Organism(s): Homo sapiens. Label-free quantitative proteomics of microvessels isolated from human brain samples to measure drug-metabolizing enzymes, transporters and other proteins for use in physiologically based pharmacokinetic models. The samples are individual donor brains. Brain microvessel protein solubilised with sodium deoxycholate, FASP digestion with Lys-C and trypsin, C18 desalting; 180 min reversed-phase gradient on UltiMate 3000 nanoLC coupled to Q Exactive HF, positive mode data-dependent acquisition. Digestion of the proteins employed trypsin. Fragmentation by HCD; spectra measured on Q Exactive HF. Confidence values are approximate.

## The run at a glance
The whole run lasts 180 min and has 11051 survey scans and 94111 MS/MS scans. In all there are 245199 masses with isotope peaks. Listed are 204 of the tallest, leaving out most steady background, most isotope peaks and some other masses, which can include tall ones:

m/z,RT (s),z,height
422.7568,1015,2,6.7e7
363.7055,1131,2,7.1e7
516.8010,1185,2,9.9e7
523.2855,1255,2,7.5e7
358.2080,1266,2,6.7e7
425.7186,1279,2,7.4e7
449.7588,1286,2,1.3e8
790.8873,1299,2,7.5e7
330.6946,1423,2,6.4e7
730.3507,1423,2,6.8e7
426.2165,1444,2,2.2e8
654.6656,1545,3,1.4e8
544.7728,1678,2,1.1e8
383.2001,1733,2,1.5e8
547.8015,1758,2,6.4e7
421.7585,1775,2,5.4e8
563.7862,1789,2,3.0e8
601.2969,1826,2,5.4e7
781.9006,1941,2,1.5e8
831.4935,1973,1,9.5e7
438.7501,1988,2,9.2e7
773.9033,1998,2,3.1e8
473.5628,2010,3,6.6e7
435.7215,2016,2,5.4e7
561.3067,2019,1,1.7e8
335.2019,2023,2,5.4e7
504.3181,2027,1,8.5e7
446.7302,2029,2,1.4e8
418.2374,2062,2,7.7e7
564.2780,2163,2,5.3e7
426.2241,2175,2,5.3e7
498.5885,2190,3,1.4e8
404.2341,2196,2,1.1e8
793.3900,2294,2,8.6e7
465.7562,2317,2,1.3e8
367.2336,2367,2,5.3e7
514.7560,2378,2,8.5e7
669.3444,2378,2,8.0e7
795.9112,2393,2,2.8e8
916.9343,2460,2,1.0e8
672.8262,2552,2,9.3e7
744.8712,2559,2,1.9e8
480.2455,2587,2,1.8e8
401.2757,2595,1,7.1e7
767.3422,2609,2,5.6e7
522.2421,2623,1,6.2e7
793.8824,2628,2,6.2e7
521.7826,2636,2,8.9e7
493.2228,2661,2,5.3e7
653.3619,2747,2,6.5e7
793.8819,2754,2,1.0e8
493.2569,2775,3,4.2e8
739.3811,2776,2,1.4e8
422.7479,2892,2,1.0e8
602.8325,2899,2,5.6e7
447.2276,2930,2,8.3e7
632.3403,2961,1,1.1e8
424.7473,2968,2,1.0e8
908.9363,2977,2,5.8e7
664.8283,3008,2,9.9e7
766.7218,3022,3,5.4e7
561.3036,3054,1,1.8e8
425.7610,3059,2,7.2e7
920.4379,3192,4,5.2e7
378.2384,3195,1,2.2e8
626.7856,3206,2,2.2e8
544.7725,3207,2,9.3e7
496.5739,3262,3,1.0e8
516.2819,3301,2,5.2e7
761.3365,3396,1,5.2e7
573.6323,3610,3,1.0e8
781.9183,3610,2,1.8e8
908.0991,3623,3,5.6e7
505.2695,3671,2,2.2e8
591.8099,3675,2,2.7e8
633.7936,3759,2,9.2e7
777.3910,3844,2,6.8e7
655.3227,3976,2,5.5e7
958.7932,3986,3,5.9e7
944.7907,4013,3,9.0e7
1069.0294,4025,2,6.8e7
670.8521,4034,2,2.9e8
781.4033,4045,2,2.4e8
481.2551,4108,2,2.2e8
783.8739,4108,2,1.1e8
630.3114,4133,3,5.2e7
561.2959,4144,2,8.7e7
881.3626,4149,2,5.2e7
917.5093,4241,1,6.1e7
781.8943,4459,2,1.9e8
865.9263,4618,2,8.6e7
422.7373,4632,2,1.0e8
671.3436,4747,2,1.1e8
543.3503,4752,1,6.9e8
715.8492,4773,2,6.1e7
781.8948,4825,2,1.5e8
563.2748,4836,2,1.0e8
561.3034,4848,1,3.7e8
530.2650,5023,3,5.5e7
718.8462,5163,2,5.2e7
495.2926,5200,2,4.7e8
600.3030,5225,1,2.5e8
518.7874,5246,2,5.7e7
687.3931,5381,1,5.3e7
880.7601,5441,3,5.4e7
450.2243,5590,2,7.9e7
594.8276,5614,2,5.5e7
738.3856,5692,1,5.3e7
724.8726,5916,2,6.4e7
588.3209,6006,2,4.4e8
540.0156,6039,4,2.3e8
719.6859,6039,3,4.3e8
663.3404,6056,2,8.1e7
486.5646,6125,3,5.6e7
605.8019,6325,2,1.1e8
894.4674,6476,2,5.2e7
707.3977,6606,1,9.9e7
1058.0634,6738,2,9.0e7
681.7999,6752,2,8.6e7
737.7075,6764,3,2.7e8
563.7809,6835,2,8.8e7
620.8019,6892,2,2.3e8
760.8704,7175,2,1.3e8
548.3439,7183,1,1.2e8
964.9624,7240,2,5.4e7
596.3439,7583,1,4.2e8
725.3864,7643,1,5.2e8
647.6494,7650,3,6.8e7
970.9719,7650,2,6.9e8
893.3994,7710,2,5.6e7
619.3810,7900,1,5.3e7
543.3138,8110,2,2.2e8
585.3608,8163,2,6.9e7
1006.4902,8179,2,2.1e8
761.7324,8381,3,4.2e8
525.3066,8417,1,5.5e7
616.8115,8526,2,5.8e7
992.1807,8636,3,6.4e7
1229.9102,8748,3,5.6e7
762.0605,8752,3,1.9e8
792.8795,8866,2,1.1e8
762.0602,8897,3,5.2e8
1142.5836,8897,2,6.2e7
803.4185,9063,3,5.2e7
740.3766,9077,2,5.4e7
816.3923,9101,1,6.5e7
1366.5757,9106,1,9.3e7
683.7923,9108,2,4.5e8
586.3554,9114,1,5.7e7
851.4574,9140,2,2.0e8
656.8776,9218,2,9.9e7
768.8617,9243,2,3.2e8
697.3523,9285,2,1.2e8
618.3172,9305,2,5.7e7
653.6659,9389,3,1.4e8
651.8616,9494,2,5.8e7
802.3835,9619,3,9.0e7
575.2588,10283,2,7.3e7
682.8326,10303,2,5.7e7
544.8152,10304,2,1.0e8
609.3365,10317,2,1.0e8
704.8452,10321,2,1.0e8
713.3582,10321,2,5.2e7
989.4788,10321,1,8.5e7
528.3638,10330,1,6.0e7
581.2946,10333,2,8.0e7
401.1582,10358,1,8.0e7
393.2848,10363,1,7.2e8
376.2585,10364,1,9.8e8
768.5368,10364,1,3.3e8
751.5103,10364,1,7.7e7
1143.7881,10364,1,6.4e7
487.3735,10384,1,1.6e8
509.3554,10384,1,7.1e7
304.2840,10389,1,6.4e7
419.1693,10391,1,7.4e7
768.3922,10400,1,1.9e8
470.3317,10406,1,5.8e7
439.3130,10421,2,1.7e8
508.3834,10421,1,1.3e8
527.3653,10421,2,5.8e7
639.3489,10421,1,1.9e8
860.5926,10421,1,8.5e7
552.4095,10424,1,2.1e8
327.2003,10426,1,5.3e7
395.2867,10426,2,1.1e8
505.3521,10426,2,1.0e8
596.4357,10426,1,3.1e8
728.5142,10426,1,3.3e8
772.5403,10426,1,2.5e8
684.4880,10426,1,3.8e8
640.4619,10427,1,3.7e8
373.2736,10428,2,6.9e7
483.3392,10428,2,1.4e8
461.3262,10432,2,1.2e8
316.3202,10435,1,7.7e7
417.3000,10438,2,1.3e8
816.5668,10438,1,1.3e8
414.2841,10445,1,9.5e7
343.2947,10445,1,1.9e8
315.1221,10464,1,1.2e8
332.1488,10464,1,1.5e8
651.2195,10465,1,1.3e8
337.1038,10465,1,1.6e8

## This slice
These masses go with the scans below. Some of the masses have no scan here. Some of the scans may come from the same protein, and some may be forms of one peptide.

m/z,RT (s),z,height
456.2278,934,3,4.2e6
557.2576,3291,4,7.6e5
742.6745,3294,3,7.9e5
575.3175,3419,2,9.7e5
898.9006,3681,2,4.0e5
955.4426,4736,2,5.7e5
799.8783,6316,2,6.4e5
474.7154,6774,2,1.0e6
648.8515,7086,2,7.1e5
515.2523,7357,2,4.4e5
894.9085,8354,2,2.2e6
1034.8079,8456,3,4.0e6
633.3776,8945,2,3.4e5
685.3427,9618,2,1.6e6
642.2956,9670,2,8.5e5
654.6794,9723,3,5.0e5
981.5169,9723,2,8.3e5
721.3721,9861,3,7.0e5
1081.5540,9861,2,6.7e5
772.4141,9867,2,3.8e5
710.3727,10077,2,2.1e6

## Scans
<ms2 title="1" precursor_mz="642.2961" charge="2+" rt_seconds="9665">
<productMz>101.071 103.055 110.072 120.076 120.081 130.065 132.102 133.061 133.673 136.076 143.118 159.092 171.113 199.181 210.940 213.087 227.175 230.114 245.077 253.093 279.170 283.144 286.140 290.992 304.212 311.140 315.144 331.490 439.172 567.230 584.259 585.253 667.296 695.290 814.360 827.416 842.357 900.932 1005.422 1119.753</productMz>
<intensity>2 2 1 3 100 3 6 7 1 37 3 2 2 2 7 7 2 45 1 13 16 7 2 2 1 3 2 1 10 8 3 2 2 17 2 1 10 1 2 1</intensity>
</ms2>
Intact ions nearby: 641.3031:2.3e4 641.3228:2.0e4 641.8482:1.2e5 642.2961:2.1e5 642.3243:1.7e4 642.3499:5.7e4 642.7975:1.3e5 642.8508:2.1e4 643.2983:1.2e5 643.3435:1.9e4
Interpreted peaks: 101.071 Imm-Q, 110.072 Imm-H, 120.081 Imm-F, 132.102 y1, 136.076 Imm-Y, 159.092 Imm-W, 253.093 b2, 279.170 y2, 283.144 internal FY-28, 311.140 internal FY, 315.144 internal WQ, 439.172 b3, 567.230 b4, 667.296 a5, 695.290 b5, 814.360 a6, 842.357 b6, 1005.422 b7
Candidate peptides:
1) DHWQQFYFL (99%)
Source protein: F-box only protein 2 (FBXO2, Q9UK22)

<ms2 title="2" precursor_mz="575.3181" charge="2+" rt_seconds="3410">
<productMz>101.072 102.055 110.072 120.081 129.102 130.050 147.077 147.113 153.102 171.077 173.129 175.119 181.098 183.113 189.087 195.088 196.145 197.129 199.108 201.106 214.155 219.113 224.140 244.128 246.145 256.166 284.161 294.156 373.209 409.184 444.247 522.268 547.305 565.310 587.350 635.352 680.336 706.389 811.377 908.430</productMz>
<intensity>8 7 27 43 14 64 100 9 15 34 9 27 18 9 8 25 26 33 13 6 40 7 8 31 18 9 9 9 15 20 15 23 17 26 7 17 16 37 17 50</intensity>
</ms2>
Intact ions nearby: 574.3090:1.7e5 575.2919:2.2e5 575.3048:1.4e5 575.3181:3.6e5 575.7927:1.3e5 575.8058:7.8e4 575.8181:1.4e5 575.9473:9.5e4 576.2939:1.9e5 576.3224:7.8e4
Interpreted peaks: 101.072 Imm-Q, 110.072 Imm-H, 130.050 y1-17, 147.077 y1, 181.098 internal PT-18, 195.088 b2, 199.108 internal PT, 246.145 y2, 294.156 b3, 409.184 b4, 444.247 y4, 522.268 b5, 635.352 b6, 706.389 b7
Candidate peptides:
1) GHVDILAPTVQ (99%)
Source protein: ATP-dependent RNA helicase DDX1 (DDX1, Q92499)

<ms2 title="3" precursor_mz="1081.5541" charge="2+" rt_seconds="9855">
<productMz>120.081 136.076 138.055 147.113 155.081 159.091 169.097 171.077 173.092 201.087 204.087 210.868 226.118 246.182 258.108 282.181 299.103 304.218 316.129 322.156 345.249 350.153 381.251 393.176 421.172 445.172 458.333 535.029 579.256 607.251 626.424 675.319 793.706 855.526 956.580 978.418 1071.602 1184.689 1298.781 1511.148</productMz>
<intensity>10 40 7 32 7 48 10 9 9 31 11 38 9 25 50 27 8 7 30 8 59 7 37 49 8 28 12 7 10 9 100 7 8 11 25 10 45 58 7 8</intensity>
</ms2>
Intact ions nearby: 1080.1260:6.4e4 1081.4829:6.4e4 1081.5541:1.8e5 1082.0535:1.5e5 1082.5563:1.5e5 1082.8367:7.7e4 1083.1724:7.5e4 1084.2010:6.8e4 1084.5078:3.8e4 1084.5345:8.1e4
Interpreted peaks: 136.076 Imm-Y, 147.113 y1, 159.091 Imm-W, 169.097 internal PA, 173.092 a2, 201.087 b2, 226.118 internal QP, 246.182 y2, 258.108 b3, 282.181 internal PAI, 316.129 internal WE, 322.156 internal YW-28, 345.249 y3, 350.153 internal YW, 381.251 internal PAIV, 393.176 a4, 421.172 b4, 445.172 internal WEE, 458.333 y4, 579.256 a5, 607.251 b5, 626.424 y6, 855.526 y8, 956.580 y9, 978.418 b8, 1071.602 y10, 1184.689 y11
Candidate peptides:
1) AEGYWEELLDTTQPAIVVK (99%)
Source protein: F-box only protein 2 (FBXO2, Q9UK22)

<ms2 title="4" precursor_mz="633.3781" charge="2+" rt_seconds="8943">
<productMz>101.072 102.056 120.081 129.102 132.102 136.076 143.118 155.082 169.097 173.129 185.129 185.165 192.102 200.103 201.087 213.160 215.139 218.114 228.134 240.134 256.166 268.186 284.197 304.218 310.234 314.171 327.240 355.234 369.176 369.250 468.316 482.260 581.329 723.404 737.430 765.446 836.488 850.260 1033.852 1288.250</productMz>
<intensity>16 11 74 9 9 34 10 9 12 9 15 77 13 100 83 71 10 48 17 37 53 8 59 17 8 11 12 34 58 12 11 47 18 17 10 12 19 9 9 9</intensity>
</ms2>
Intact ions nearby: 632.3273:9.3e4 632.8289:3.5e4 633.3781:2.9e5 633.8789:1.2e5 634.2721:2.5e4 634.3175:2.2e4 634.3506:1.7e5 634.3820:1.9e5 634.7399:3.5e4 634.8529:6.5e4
Interpreted peaks: 101.072 Imm-Q, 102.056 Imm-E, 185.165 a2, 200.103 y2-18, 201.087 y2-17, 213.160 b2, 218.114 y2, 240.134 internal PAA, 256.166 internal LAA, 284.197 b3, 314.171 internal AEL, 327.240 a4, 355.234 b4, 369.176 internal PAAE, 369.250 internal LAAL, 468.316 b5, 482.260 internal PAAEL, 581.329 internal PAAELV, 836.488 b9
Candidate peptides:
1) VLAALPAAELVQA (99%)
Source protein: F-box only protein 2 (FBXO2, Q9UK22)

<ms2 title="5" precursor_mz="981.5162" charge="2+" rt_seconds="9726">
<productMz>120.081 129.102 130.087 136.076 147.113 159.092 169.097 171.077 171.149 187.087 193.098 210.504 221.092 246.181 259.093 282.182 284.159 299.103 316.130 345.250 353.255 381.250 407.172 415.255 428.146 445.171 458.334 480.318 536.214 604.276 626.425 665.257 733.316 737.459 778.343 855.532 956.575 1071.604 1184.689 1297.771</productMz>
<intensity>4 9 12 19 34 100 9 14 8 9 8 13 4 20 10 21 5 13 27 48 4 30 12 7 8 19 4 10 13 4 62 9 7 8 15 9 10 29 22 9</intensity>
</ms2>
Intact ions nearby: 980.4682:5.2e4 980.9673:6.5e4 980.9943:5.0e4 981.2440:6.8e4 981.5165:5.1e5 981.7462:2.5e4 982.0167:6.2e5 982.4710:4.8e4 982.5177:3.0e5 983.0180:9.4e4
Against scan 3, this peptide measures about 200.08 Da lighter. Shared peaks include that scan's y2, y3, y4, y6, y8, y9, y10 and y11. Shifted by that mass: scan 3's b4 to 221.092 (b2 here), b5 to 407.172 (b3 here), b8 to 778.343 (b6 here).
Interpreted peaks: 129.102 y1-18, 130.087 y1-17, 136.076 Imm-Y, 147.113 y1, 159.092 Imm-W, 169.097 internal PA, 193.098 a2, 221.092 b2, 246.181 y2, 259.093 internal EE, 282.182 internal PAI, 316.130 internal WE, 345.250 y3, 381.250 internal PAIV, 407.172 b3, 445.171 internal WEE, 458.334 y4, 480.318 internal PAIVV, 536.214 b4, 626.425 y6, 665.257 b5, 737.459 y7-17, 778.343 b6, 855.532 y8, 956.575 y9, 1071.604 y10, 1184.689 y11, 1297.771 y12
Candidate peptides:
1) GYWEELLDTTQPAIVVK (99%)
Source protein: F-box only protein 2 (FBXO2, Q9UK22)

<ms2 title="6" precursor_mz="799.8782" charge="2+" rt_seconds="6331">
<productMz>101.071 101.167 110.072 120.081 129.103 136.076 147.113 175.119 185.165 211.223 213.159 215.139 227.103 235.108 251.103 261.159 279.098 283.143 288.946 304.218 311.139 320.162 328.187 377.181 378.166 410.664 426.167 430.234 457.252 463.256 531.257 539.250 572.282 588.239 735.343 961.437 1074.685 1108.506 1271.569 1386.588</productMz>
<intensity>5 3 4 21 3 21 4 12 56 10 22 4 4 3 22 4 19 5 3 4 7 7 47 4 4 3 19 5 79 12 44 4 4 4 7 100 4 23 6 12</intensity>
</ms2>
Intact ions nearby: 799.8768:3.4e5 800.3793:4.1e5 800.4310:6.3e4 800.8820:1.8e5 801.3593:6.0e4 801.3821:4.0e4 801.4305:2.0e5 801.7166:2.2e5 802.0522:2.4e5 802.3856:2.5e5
Interpreted peaks: 101.071 Imm-Q, 120.081 Imm-F, 136.076 Imm-Y, 175.119 y1, 185.165 a2, 213.159 b2, 227.103 internal PE, 251.103 internal DY-28, 279.098 internal DY, 283.143 internal YF-28, 311.139 internal YF, 328.187 b3, 378.166 internal VDY, 426.167 internal DYF, 457.252 y4, 572.282 y5, 735.343 y6, 961.437 y8, 1108.506 y9, 1271.569 y10, 1386.588 y11
Candidate peptides:
1) LVDYFPEYDGPQR (99%)
Source protein: Guanine nucleotide-binding protein G(q) subunit alpha (GNAQ, P50148)

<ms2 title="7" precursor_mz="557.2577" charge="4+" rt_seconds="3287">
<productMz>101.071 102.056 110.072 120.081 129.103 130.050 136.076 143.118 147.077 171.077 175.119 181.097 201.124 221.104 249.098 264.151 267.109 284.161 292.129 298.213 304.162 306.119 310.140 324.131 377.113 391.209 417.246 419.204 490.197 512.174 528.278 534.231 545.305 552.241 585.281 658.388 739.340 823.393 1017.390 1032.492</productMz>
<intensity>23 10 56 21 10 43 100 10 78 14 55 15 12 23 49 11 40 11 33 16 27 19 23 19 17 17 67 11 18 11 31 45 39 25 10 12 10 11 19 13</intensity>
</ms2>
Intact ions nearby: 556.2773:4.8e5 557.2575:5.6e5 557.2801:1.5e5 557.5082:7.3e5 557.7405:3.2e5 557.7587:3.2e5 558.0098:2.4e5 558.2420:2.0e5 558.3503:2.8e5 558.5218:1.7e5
Interpreted peaks: 101.071 Imm-Q, 102.056 a1, 110.072 Imm-H, 136.076 Imm-Y, 175.119 y1, 249.098 b2-18, 264.151 y4-18^2+, 267.109 b2, 304.162 y2, 306.119 b3-18, 324.131 b3, 417.246 y3, 419.204 b4-18, 528.278 y4-17, 534.231 b5-18, 545.305 y4, 552.241 b5, 585.281 y10^2+, 658.388 y5, 1032.492 y9
Candidate peptides:
1) EHGIDPTGSYHGDSDLQLER (99%)
Source protein: Tubulin beta-2B chain (TUBB2B, Q9BVA1) (or a close relative)

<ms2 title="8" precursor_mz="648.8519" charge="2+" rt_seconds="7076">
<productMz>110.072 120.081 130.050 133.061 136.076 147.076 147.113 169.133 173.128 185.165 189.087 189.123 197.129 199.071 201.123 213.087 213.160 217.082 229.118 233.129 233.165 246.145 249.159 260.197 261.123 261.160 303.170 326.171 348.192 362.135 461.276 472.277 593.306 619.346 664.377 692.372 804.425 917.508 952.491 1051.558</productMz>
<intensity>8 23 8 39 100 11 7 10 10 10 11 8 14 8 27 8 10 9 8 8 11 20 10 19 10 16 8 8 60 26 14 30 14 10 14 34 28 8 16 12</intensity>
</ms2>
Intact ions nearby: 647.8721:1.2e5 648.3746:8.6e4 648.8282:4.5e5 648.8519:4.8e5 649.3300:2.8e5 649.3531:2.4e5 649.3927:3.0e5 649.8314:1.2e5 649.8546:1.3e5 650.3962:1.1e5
Interpreted peaks: 110.072 Imm-H, 133.061 y1, 136.076 Imm-Y, 229.118 y2-17, 246.145 y2, 593.306 b6, 664.377 a7, 692.372 b7, 952.491 b9, 1051.558 b10
Candidate peptides:
1) GIDIHGVPYVIN (90%)
Source protein: ATP-dependent RNA helicase DDX1 (DDX1, Q92499)

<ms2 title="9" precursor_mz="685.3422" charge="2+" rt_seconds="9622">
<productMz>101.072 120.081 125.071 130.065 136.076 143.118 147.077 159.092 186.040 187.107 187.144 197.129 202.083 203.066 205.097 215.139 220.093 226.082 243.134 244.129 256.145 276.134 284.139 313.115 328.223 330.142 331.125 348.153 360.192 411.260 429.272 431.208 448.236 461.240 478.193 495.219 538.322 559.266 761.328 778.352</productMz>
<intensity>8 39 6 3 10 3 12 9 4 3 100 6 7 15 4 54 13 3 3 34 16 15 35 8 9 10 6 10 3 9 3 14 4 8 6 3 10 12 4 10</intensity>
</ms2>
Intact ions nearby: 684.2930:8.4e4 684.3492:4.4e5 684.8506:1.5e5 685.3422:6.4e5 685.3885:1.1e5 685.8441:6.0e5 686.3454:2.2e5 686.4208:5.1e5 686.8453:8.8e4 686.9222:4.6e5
Interpreted peaks: 101.072 Imm-Q, 120.081 Imm-F, 136.076 Imm-Y, 159.092 Imm-W, 187.144 a2, 197.129 b2-18, 202.083 y2-18, 203.066 y2-17, 215.139 b2, 220.093 y2, 256.145 internal PW-28, 276.134 internal FQ, 284.139 internal PW, 328.223 b3, 330.142 y3-18, 331.125 y3-17, 348.153 y3, 411.260 b4-18, 429.272 b4, 431.208 internal PWF, 478.193 y4-17, 495.219 y4, 559.266 internal PWFQ, 761.328 y6-17, 778.352 y6
Candidate peptides:
1) TIITYPWFQNS (99%)
Source protein: Guanine nucleotide-binding protein G(q) subunit alpha (GNAQ, P50148) (or a close relative)

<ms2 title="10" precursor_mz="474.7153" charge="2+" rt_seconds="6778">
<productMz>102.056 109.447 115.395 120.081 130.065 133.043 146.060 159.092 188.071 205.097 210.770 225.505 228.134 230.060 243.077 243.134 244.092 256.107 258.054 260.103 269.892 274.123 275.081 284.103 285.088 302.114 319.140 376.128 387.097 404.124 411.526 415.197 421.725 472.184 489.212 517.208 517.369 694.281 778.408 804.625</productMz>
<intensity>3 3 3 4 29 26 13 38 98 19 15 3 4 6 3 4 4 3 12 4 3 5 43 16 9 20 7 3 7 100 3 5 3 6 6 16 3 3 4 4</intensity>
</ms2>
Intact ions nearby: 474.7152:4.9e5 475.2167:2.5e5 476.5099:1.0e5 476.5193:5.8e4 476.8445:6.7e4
Interpreted peaks: 102.056 Imm-E, 133.043 a1, 159.092 Imm-W, 205.097 y1, 228.134 internal IN, 243.134 internal EI, 244.092 internal NE, 258.054 b2-17, 275.081 b2, 302.114 y2-17, 319.140 y2, 376.128 a3, 387.097 b3-17, 404.124 b3, 415.197 y3-17, 489.212 a4, 517.208 b4
Candidate peptides:
1) C[Carbamidomethyl]NEIINW (99%)
Source protein: Heat shock cognate 71 kDa protein (HSPA8, P11142)

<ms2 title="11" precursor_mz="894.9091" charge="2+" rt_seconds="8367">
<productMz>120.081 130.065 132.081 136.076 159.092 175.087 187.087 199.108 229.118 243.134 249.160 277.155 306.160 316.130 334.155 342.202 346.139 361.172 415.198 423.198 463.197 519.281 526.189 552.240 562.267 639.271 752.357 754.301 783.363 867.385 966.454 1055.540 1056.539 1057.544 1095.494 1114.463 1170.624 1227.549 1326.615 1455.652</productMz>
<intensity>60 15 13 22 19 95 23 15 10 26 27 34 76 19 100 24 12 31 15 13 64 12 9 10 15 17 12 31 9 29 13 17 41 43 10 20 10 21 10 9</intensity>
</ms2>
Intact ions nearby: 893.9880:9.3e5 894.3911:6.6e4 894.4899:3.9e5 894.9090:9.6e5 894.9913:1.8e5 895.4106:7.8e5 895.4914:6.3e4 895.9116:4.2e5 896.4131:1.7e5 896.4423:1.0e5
Interpreted peaks: 120.081 Imm-F, 159.092 Imm-W, 199.108 internal PT, 229.118 internal EV, 306.160 a2, 316.130 internal WE, 334.155 b2, 342.202 internal EVI, 361.172 y4, 415.198 internal WEV, 423.198 internal HGID, 463.197 b3, 562.267 b4, 783.363 y8, 1114.463 y11, 1227.549 y12, 1326.615 y13, 1455.652 y14
Candidate peptides:
1) FWEVISDEHGIDPTGS (90%)
Source protein: Tubulin beta-2B chain (TUBB2B, Q9BVA1) (or a close relative)

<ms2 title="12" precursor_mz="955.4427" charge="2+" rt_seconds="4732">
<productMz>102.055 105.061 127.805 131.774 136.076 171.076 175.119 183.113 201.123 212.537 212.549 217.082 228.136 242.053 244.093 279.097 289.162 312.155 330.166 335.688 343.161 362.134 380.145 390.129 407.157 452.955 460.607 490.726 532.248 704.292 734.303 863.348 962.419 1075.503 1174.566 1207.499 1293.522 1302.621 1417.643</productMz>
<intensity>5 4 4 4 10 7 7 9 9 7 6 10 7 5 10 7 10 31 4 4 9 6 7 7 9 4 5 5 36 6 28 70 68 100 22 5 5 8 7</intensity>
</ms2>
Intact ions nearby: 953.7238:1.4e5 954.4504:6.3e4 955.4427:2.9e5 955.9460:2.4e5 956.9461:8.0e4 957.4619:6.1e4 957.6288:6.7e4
Interpreted peaks: 102.055 Imm-E, 136.076 Imm-Y, 175.119 y1, 183.113 b2-18, 201.123 b2, 217.082 internal SE, 228.136 internal QV, 244.093 internal DQ, 279.097 internal YD, 289.162 y2, 312.155 b3-18, 330.166 b3, 343.161 internal DQV, 362.134 internal SEY-18, 380.145 internal SEY, 407.157 internal YDQ, 532.248 y4, 734.303 y6, 863.348 y7, 962.419 y8, 1075.503 y9, 1174.566 y10, 1302.621 y11, 1417.643 y12
Candidate peptides:
1) LSEYDQVLVESDNENR (99%)
Source protein: Guanine nucleotide-binding protein G(q) subunit alpha (GNAQ, P50148) (or a close relative)

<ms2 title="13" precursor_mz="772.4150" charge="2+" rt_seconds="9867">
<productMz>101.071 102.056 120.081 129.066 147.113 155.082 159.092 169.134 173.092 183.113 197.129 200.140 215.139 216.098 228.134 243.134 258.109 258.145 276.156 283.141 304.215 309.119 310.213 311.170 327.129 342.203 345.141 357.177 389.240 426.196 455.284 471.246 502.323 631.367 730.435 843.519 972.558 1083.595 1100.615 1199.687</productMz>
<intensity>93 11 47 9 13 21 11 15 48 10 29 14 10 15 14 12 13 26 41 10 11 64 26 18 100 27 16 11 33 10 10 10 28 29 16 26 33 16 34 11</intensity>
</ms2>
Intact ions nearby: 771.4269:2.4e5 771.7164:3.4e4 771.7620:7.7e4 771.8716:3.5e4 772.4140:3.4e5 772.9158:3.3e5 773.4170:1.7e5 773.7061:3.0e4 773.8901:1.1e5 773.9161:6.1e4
Interpreted peaks: 101.071 Imm-Q, 102.056 a1, 147.113 y1, 200.140 internal QV-28, 215.139 internal EL-28, 216.098 internal SQ, 228.134 internal QV, 243.134 internal EL, 258.109 internal QE, 258.145 y2-18, 276.156 y2, 327.129 b3-18, 342.203 internal ELV, 345.141 b3, 357.177 internal VQE, 389.240 y3, 426.196 b4-18, 455.284 internal LVEL, 471.246 internal ELVE, 502.323 y4, 631.367 y5, 730.435 y6, 843.519 y7, 972.558 y8, 1083.595 y9-17, 1100.615 y9, 1199.687 y10
Candidate peptides:
1) ESQVQELVELIEK (99%)
Source protein: GTPase IMAP family member 7 (GIMAP7, Q8NHV1)

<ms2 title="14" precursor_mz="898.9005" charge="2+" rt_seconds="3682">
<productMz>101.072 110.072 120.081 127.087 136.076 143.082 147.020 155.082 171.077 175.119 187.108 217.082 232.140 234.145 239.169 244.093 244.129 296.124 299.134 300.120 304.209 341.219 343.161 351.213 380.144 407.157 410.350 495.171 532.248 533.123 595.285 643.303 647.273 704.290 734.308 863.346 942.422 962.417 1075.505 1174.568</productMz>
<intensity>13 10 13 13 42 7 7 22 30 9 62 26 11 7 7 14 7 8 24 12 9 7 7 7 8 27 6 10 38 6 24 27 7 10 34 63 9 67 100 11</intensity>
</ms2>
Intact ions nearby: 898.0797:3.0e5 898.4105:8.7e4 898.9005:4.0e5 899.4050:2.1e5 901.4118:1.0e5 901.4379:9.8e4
Compared with scan 12, this peptide measures about 113.08 Da lighter. Recurring here: that scan's y1, y4, y6, y7, y8, y9 and y10. Moved by the same mass: scan 12's b3 to 217.082 (b2 here).
Interpreted peaks: 101.072 Imm-Q, 136.076 Imm-Y, 175.119 y1, 217.082 b2, 244.093 internal DQ, 341.219 internal QVL, 343.161 internal DQV, 380.144 b3, 407.157 internal YDQ, 495.171 b4, 532.248 y4, 643.303 y11-17^2+, 647.273 y5, 704.290 b6-18, 734.308 y6, 863.346 y7, 962.417 y8, 1075.505 y9, 1174.568 y10
Candidate peptides:
1) SEYDQVLVESDNENR (99%)
Source protein: Guanine nucleotide-binding protein G(q) subunit alpha (GNAQ, P50148) (or a close relative)

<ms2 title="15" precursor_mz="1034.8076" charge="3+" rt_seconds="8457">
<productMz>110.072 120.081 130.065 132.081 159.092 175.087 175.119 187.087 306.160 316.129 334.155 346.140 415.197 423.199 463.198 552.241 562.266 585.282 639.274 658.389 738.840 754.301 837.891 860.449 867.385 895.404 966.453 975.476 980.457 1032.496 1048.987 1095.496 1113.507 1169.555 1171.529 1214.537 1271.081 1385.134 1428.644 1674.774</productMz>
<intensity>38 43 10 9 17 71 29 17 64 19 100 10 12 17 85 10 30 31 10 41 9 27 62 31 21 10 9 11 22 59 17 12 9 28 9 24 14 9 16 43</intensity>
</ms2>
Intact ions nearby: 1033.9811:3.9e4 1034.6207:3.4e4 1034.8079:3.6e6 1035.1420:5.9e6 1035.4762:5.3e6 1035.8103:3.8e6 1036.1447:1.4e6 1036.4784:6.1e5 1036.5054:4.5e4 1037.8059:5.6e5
Relative to scan 7, this peptide measures about 876.40 Da heavier. Shared peaks include that scan's y1, y5, y9 and y10^2+. Moved by the same mass: that scan's b5 to 1428.644 (b12 here).
Interpreted peaks: 110.072 Imm-H, 120.081 Imm-F, 159.092 Imm-W, 175.119 y1, 306.160 a2, 316.129 internal WE, 334.155 b2, 415.197 internal WEV, 423.199 internal HGID, 463.198 b3, 562.266 b4, 585.282 y10^2+, 658.389 y5, 738.840 y13^2+, 837.891 y15^2+, 860.449 y7, 895.404 y16^2+, 975.476 y8, 980.457 y18^2+, 1032.496 y9, 1048.987 y19^2+, 1113.507 y20^2+, 1169.555 y10, 1214.537 y22^2+, 1271.081 y23^2+, 1385.134 y25^2+, 1428.644 b12, 1674.774 y15
Candidate peptides:
1) FWEVISDEHGIDPTGSYHGDSDLQLER (99%)
Source protein: Tubulin beta-2B chain (TUBB2B, Q9BVA1) (or a close relative)

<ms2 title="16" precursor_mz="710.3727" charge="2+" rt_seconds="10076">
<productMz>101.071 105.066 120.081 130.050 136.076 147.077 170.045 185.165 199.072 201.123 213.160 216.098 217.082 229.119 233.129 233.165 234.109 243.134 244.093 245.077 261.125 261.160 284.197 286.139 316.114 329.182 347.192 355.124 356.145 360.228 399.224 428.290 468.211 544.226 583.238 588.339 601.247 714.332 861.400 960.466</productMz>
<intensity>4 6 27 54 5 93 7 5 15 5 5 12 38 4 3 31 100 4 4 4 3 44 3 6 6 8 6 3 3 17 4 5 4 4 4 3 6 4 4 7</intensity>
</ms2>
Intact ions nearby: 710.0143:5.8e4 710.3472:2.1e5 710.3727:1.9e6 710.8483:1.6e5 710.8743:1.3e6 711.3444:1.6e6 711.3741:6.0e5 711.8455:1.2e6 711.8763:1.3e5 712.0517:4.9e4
Interpreted peaks: 101.071 Imm-Q, 120.081 Imm-F, 130.050 y1-17, 147.077 y1, 185.165 internal LV-28, 201.123 internal LS, 213.160 internal LV, 216.098 y2-18, 217.082 y2-17, 229.119 internal LD, 233.165 a2, 234.109 y2, 244.093 internal ADG, 245.077 internal DE, 261.160 b2, 284.197 internal GLL, 286.139 internal DGL, 316.114 internal DEA, 329.182 y3-18, 347.192 y3, 360.228 b3, 399.224 internal DGLL, 588.339 b5, 960.466 b9
Candidate peptides:
1) FLVLDEADGLLSQ (99%)
Source protein: ATP-dependent RNA helicase DDX1 (DDX1, Q92499)

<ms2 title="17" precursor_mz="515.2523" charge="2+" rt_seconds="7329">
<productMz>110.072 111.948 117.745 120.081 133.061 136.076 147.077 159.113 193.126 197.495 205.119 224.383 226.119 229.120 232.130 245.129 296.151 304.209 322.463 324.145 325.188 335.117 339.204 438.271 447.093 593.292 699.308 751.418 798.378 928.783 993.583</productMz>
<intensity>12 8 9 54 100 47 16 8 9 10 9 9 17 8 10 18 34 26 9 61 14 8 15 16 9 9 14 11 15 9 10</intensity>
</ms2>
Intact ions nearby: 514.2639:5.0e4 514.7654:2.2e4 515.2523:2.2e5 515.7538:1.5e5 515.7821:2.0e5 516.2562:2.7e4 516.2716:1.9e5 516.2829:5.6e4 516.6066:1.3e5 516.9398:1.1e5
Interpreted peaks: 110.072 Imm-H, 120.081 Imm-F, 133.061 y1, 232.130 y2, 245.129 internal PF, 296.151 a2, 324.145 b2, 699.308 b5, 798.378 b6
Candidate peptides:
1) HWPFMVVN (98%)
Source protein: Heat shock cognate 71 kDa protein (HSPA8, P11142)

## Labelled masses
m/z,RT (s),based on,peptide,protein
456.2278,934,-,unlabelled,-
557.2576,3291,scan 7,EHGIDPTGSYHGDSDLQLER,TUBB2B (or a close relative)
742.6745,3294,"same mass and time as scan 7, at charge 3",EHGIDPTGSYHGDSDLQLER,TUBB2B (or a close relative)
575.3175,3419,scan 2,GHVDILAPTVQ,DDX1
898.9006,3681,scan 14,SEYDQVLVESDNENR,GNAQ (or a close relative)
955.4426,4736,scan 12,LSEYDQVLVESDNENR,GNAQ (or a close relative)
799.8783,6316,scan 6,LVDYFPEYDGPQR,GNAQ
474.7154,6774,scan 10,C[Carbamidomethyl]NEIINW,HSPA8
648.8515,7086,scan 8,GIDIHGVPYVIN,DDX1
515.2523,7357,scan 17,HWPFMVVN,HSPA8
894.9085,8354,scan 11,FWEVISDEHGIDPTGS,TUBB2B (or a close relative)
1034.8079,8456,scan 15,FWEVISDEHGIDPTGSYHGDSDLQLER,TUBB2B (or a close relative)
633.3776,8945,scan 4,VLAALPAAELVQA,FBXO2
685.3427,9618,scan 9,TIITYPWFQNS,GNAQ (or a close relative)
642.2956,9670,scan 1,DHWQQFYFL,FBXO2
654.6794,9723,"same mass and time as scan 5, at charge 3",GYWEELLDTTQPAIVVK,FBXO2
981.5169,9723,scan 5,GYWEELLDTTQPAIVVK,FBXO2
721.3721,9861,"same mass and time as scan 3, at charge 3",AEGYWEELLDTTQPAIVVK,FBXO2
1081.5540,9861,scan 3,AEGYWEELLDTTQPAIVVK,FBXO2
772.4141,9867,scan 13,ESQVQELVELIEK,GIMAP7
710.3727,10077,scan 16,FLVLDEADGLLSQ,DDX1

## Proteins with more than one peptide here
- Scans 1, 3, 4 and 5: 4 peptides of F-box only protein 2 (FBXO2, Q9UK22). These scans cover residues 58-70, 108-116 and 186-204 of its 296 residues.
- Scans 2, 8 and 16: 3 peptides of ATP-dependent RNA helicase DDX1 (DDX1, Q92499). These scans cover residues 366-378, 578-589 and 703-713 of its 740 residues.
- Scans 6, 9, 12 and 14: 4 peptides of Guanine nucleotide-binding protein G(q) subunit alpha (GNAQ, P50148). These scans cover residues 232-247, 257-267 and 288-300 of its 359 residues. 3 of the peptides could also come from a close relative.
- Scans 7, 11 and 15: 3 peptides of Tubulin beta-2B chain (TUBB2B, Q9BVA1). These scans cover residues 20-46 of its 445 residues. Each could also come from a close relative.
- Scans 10 and 17: 2 peptides of Heat shock cognate 71 kDa protein (HSPA8, P11142). These scans cover residues 89-96 and 574-580 of its 646 residues.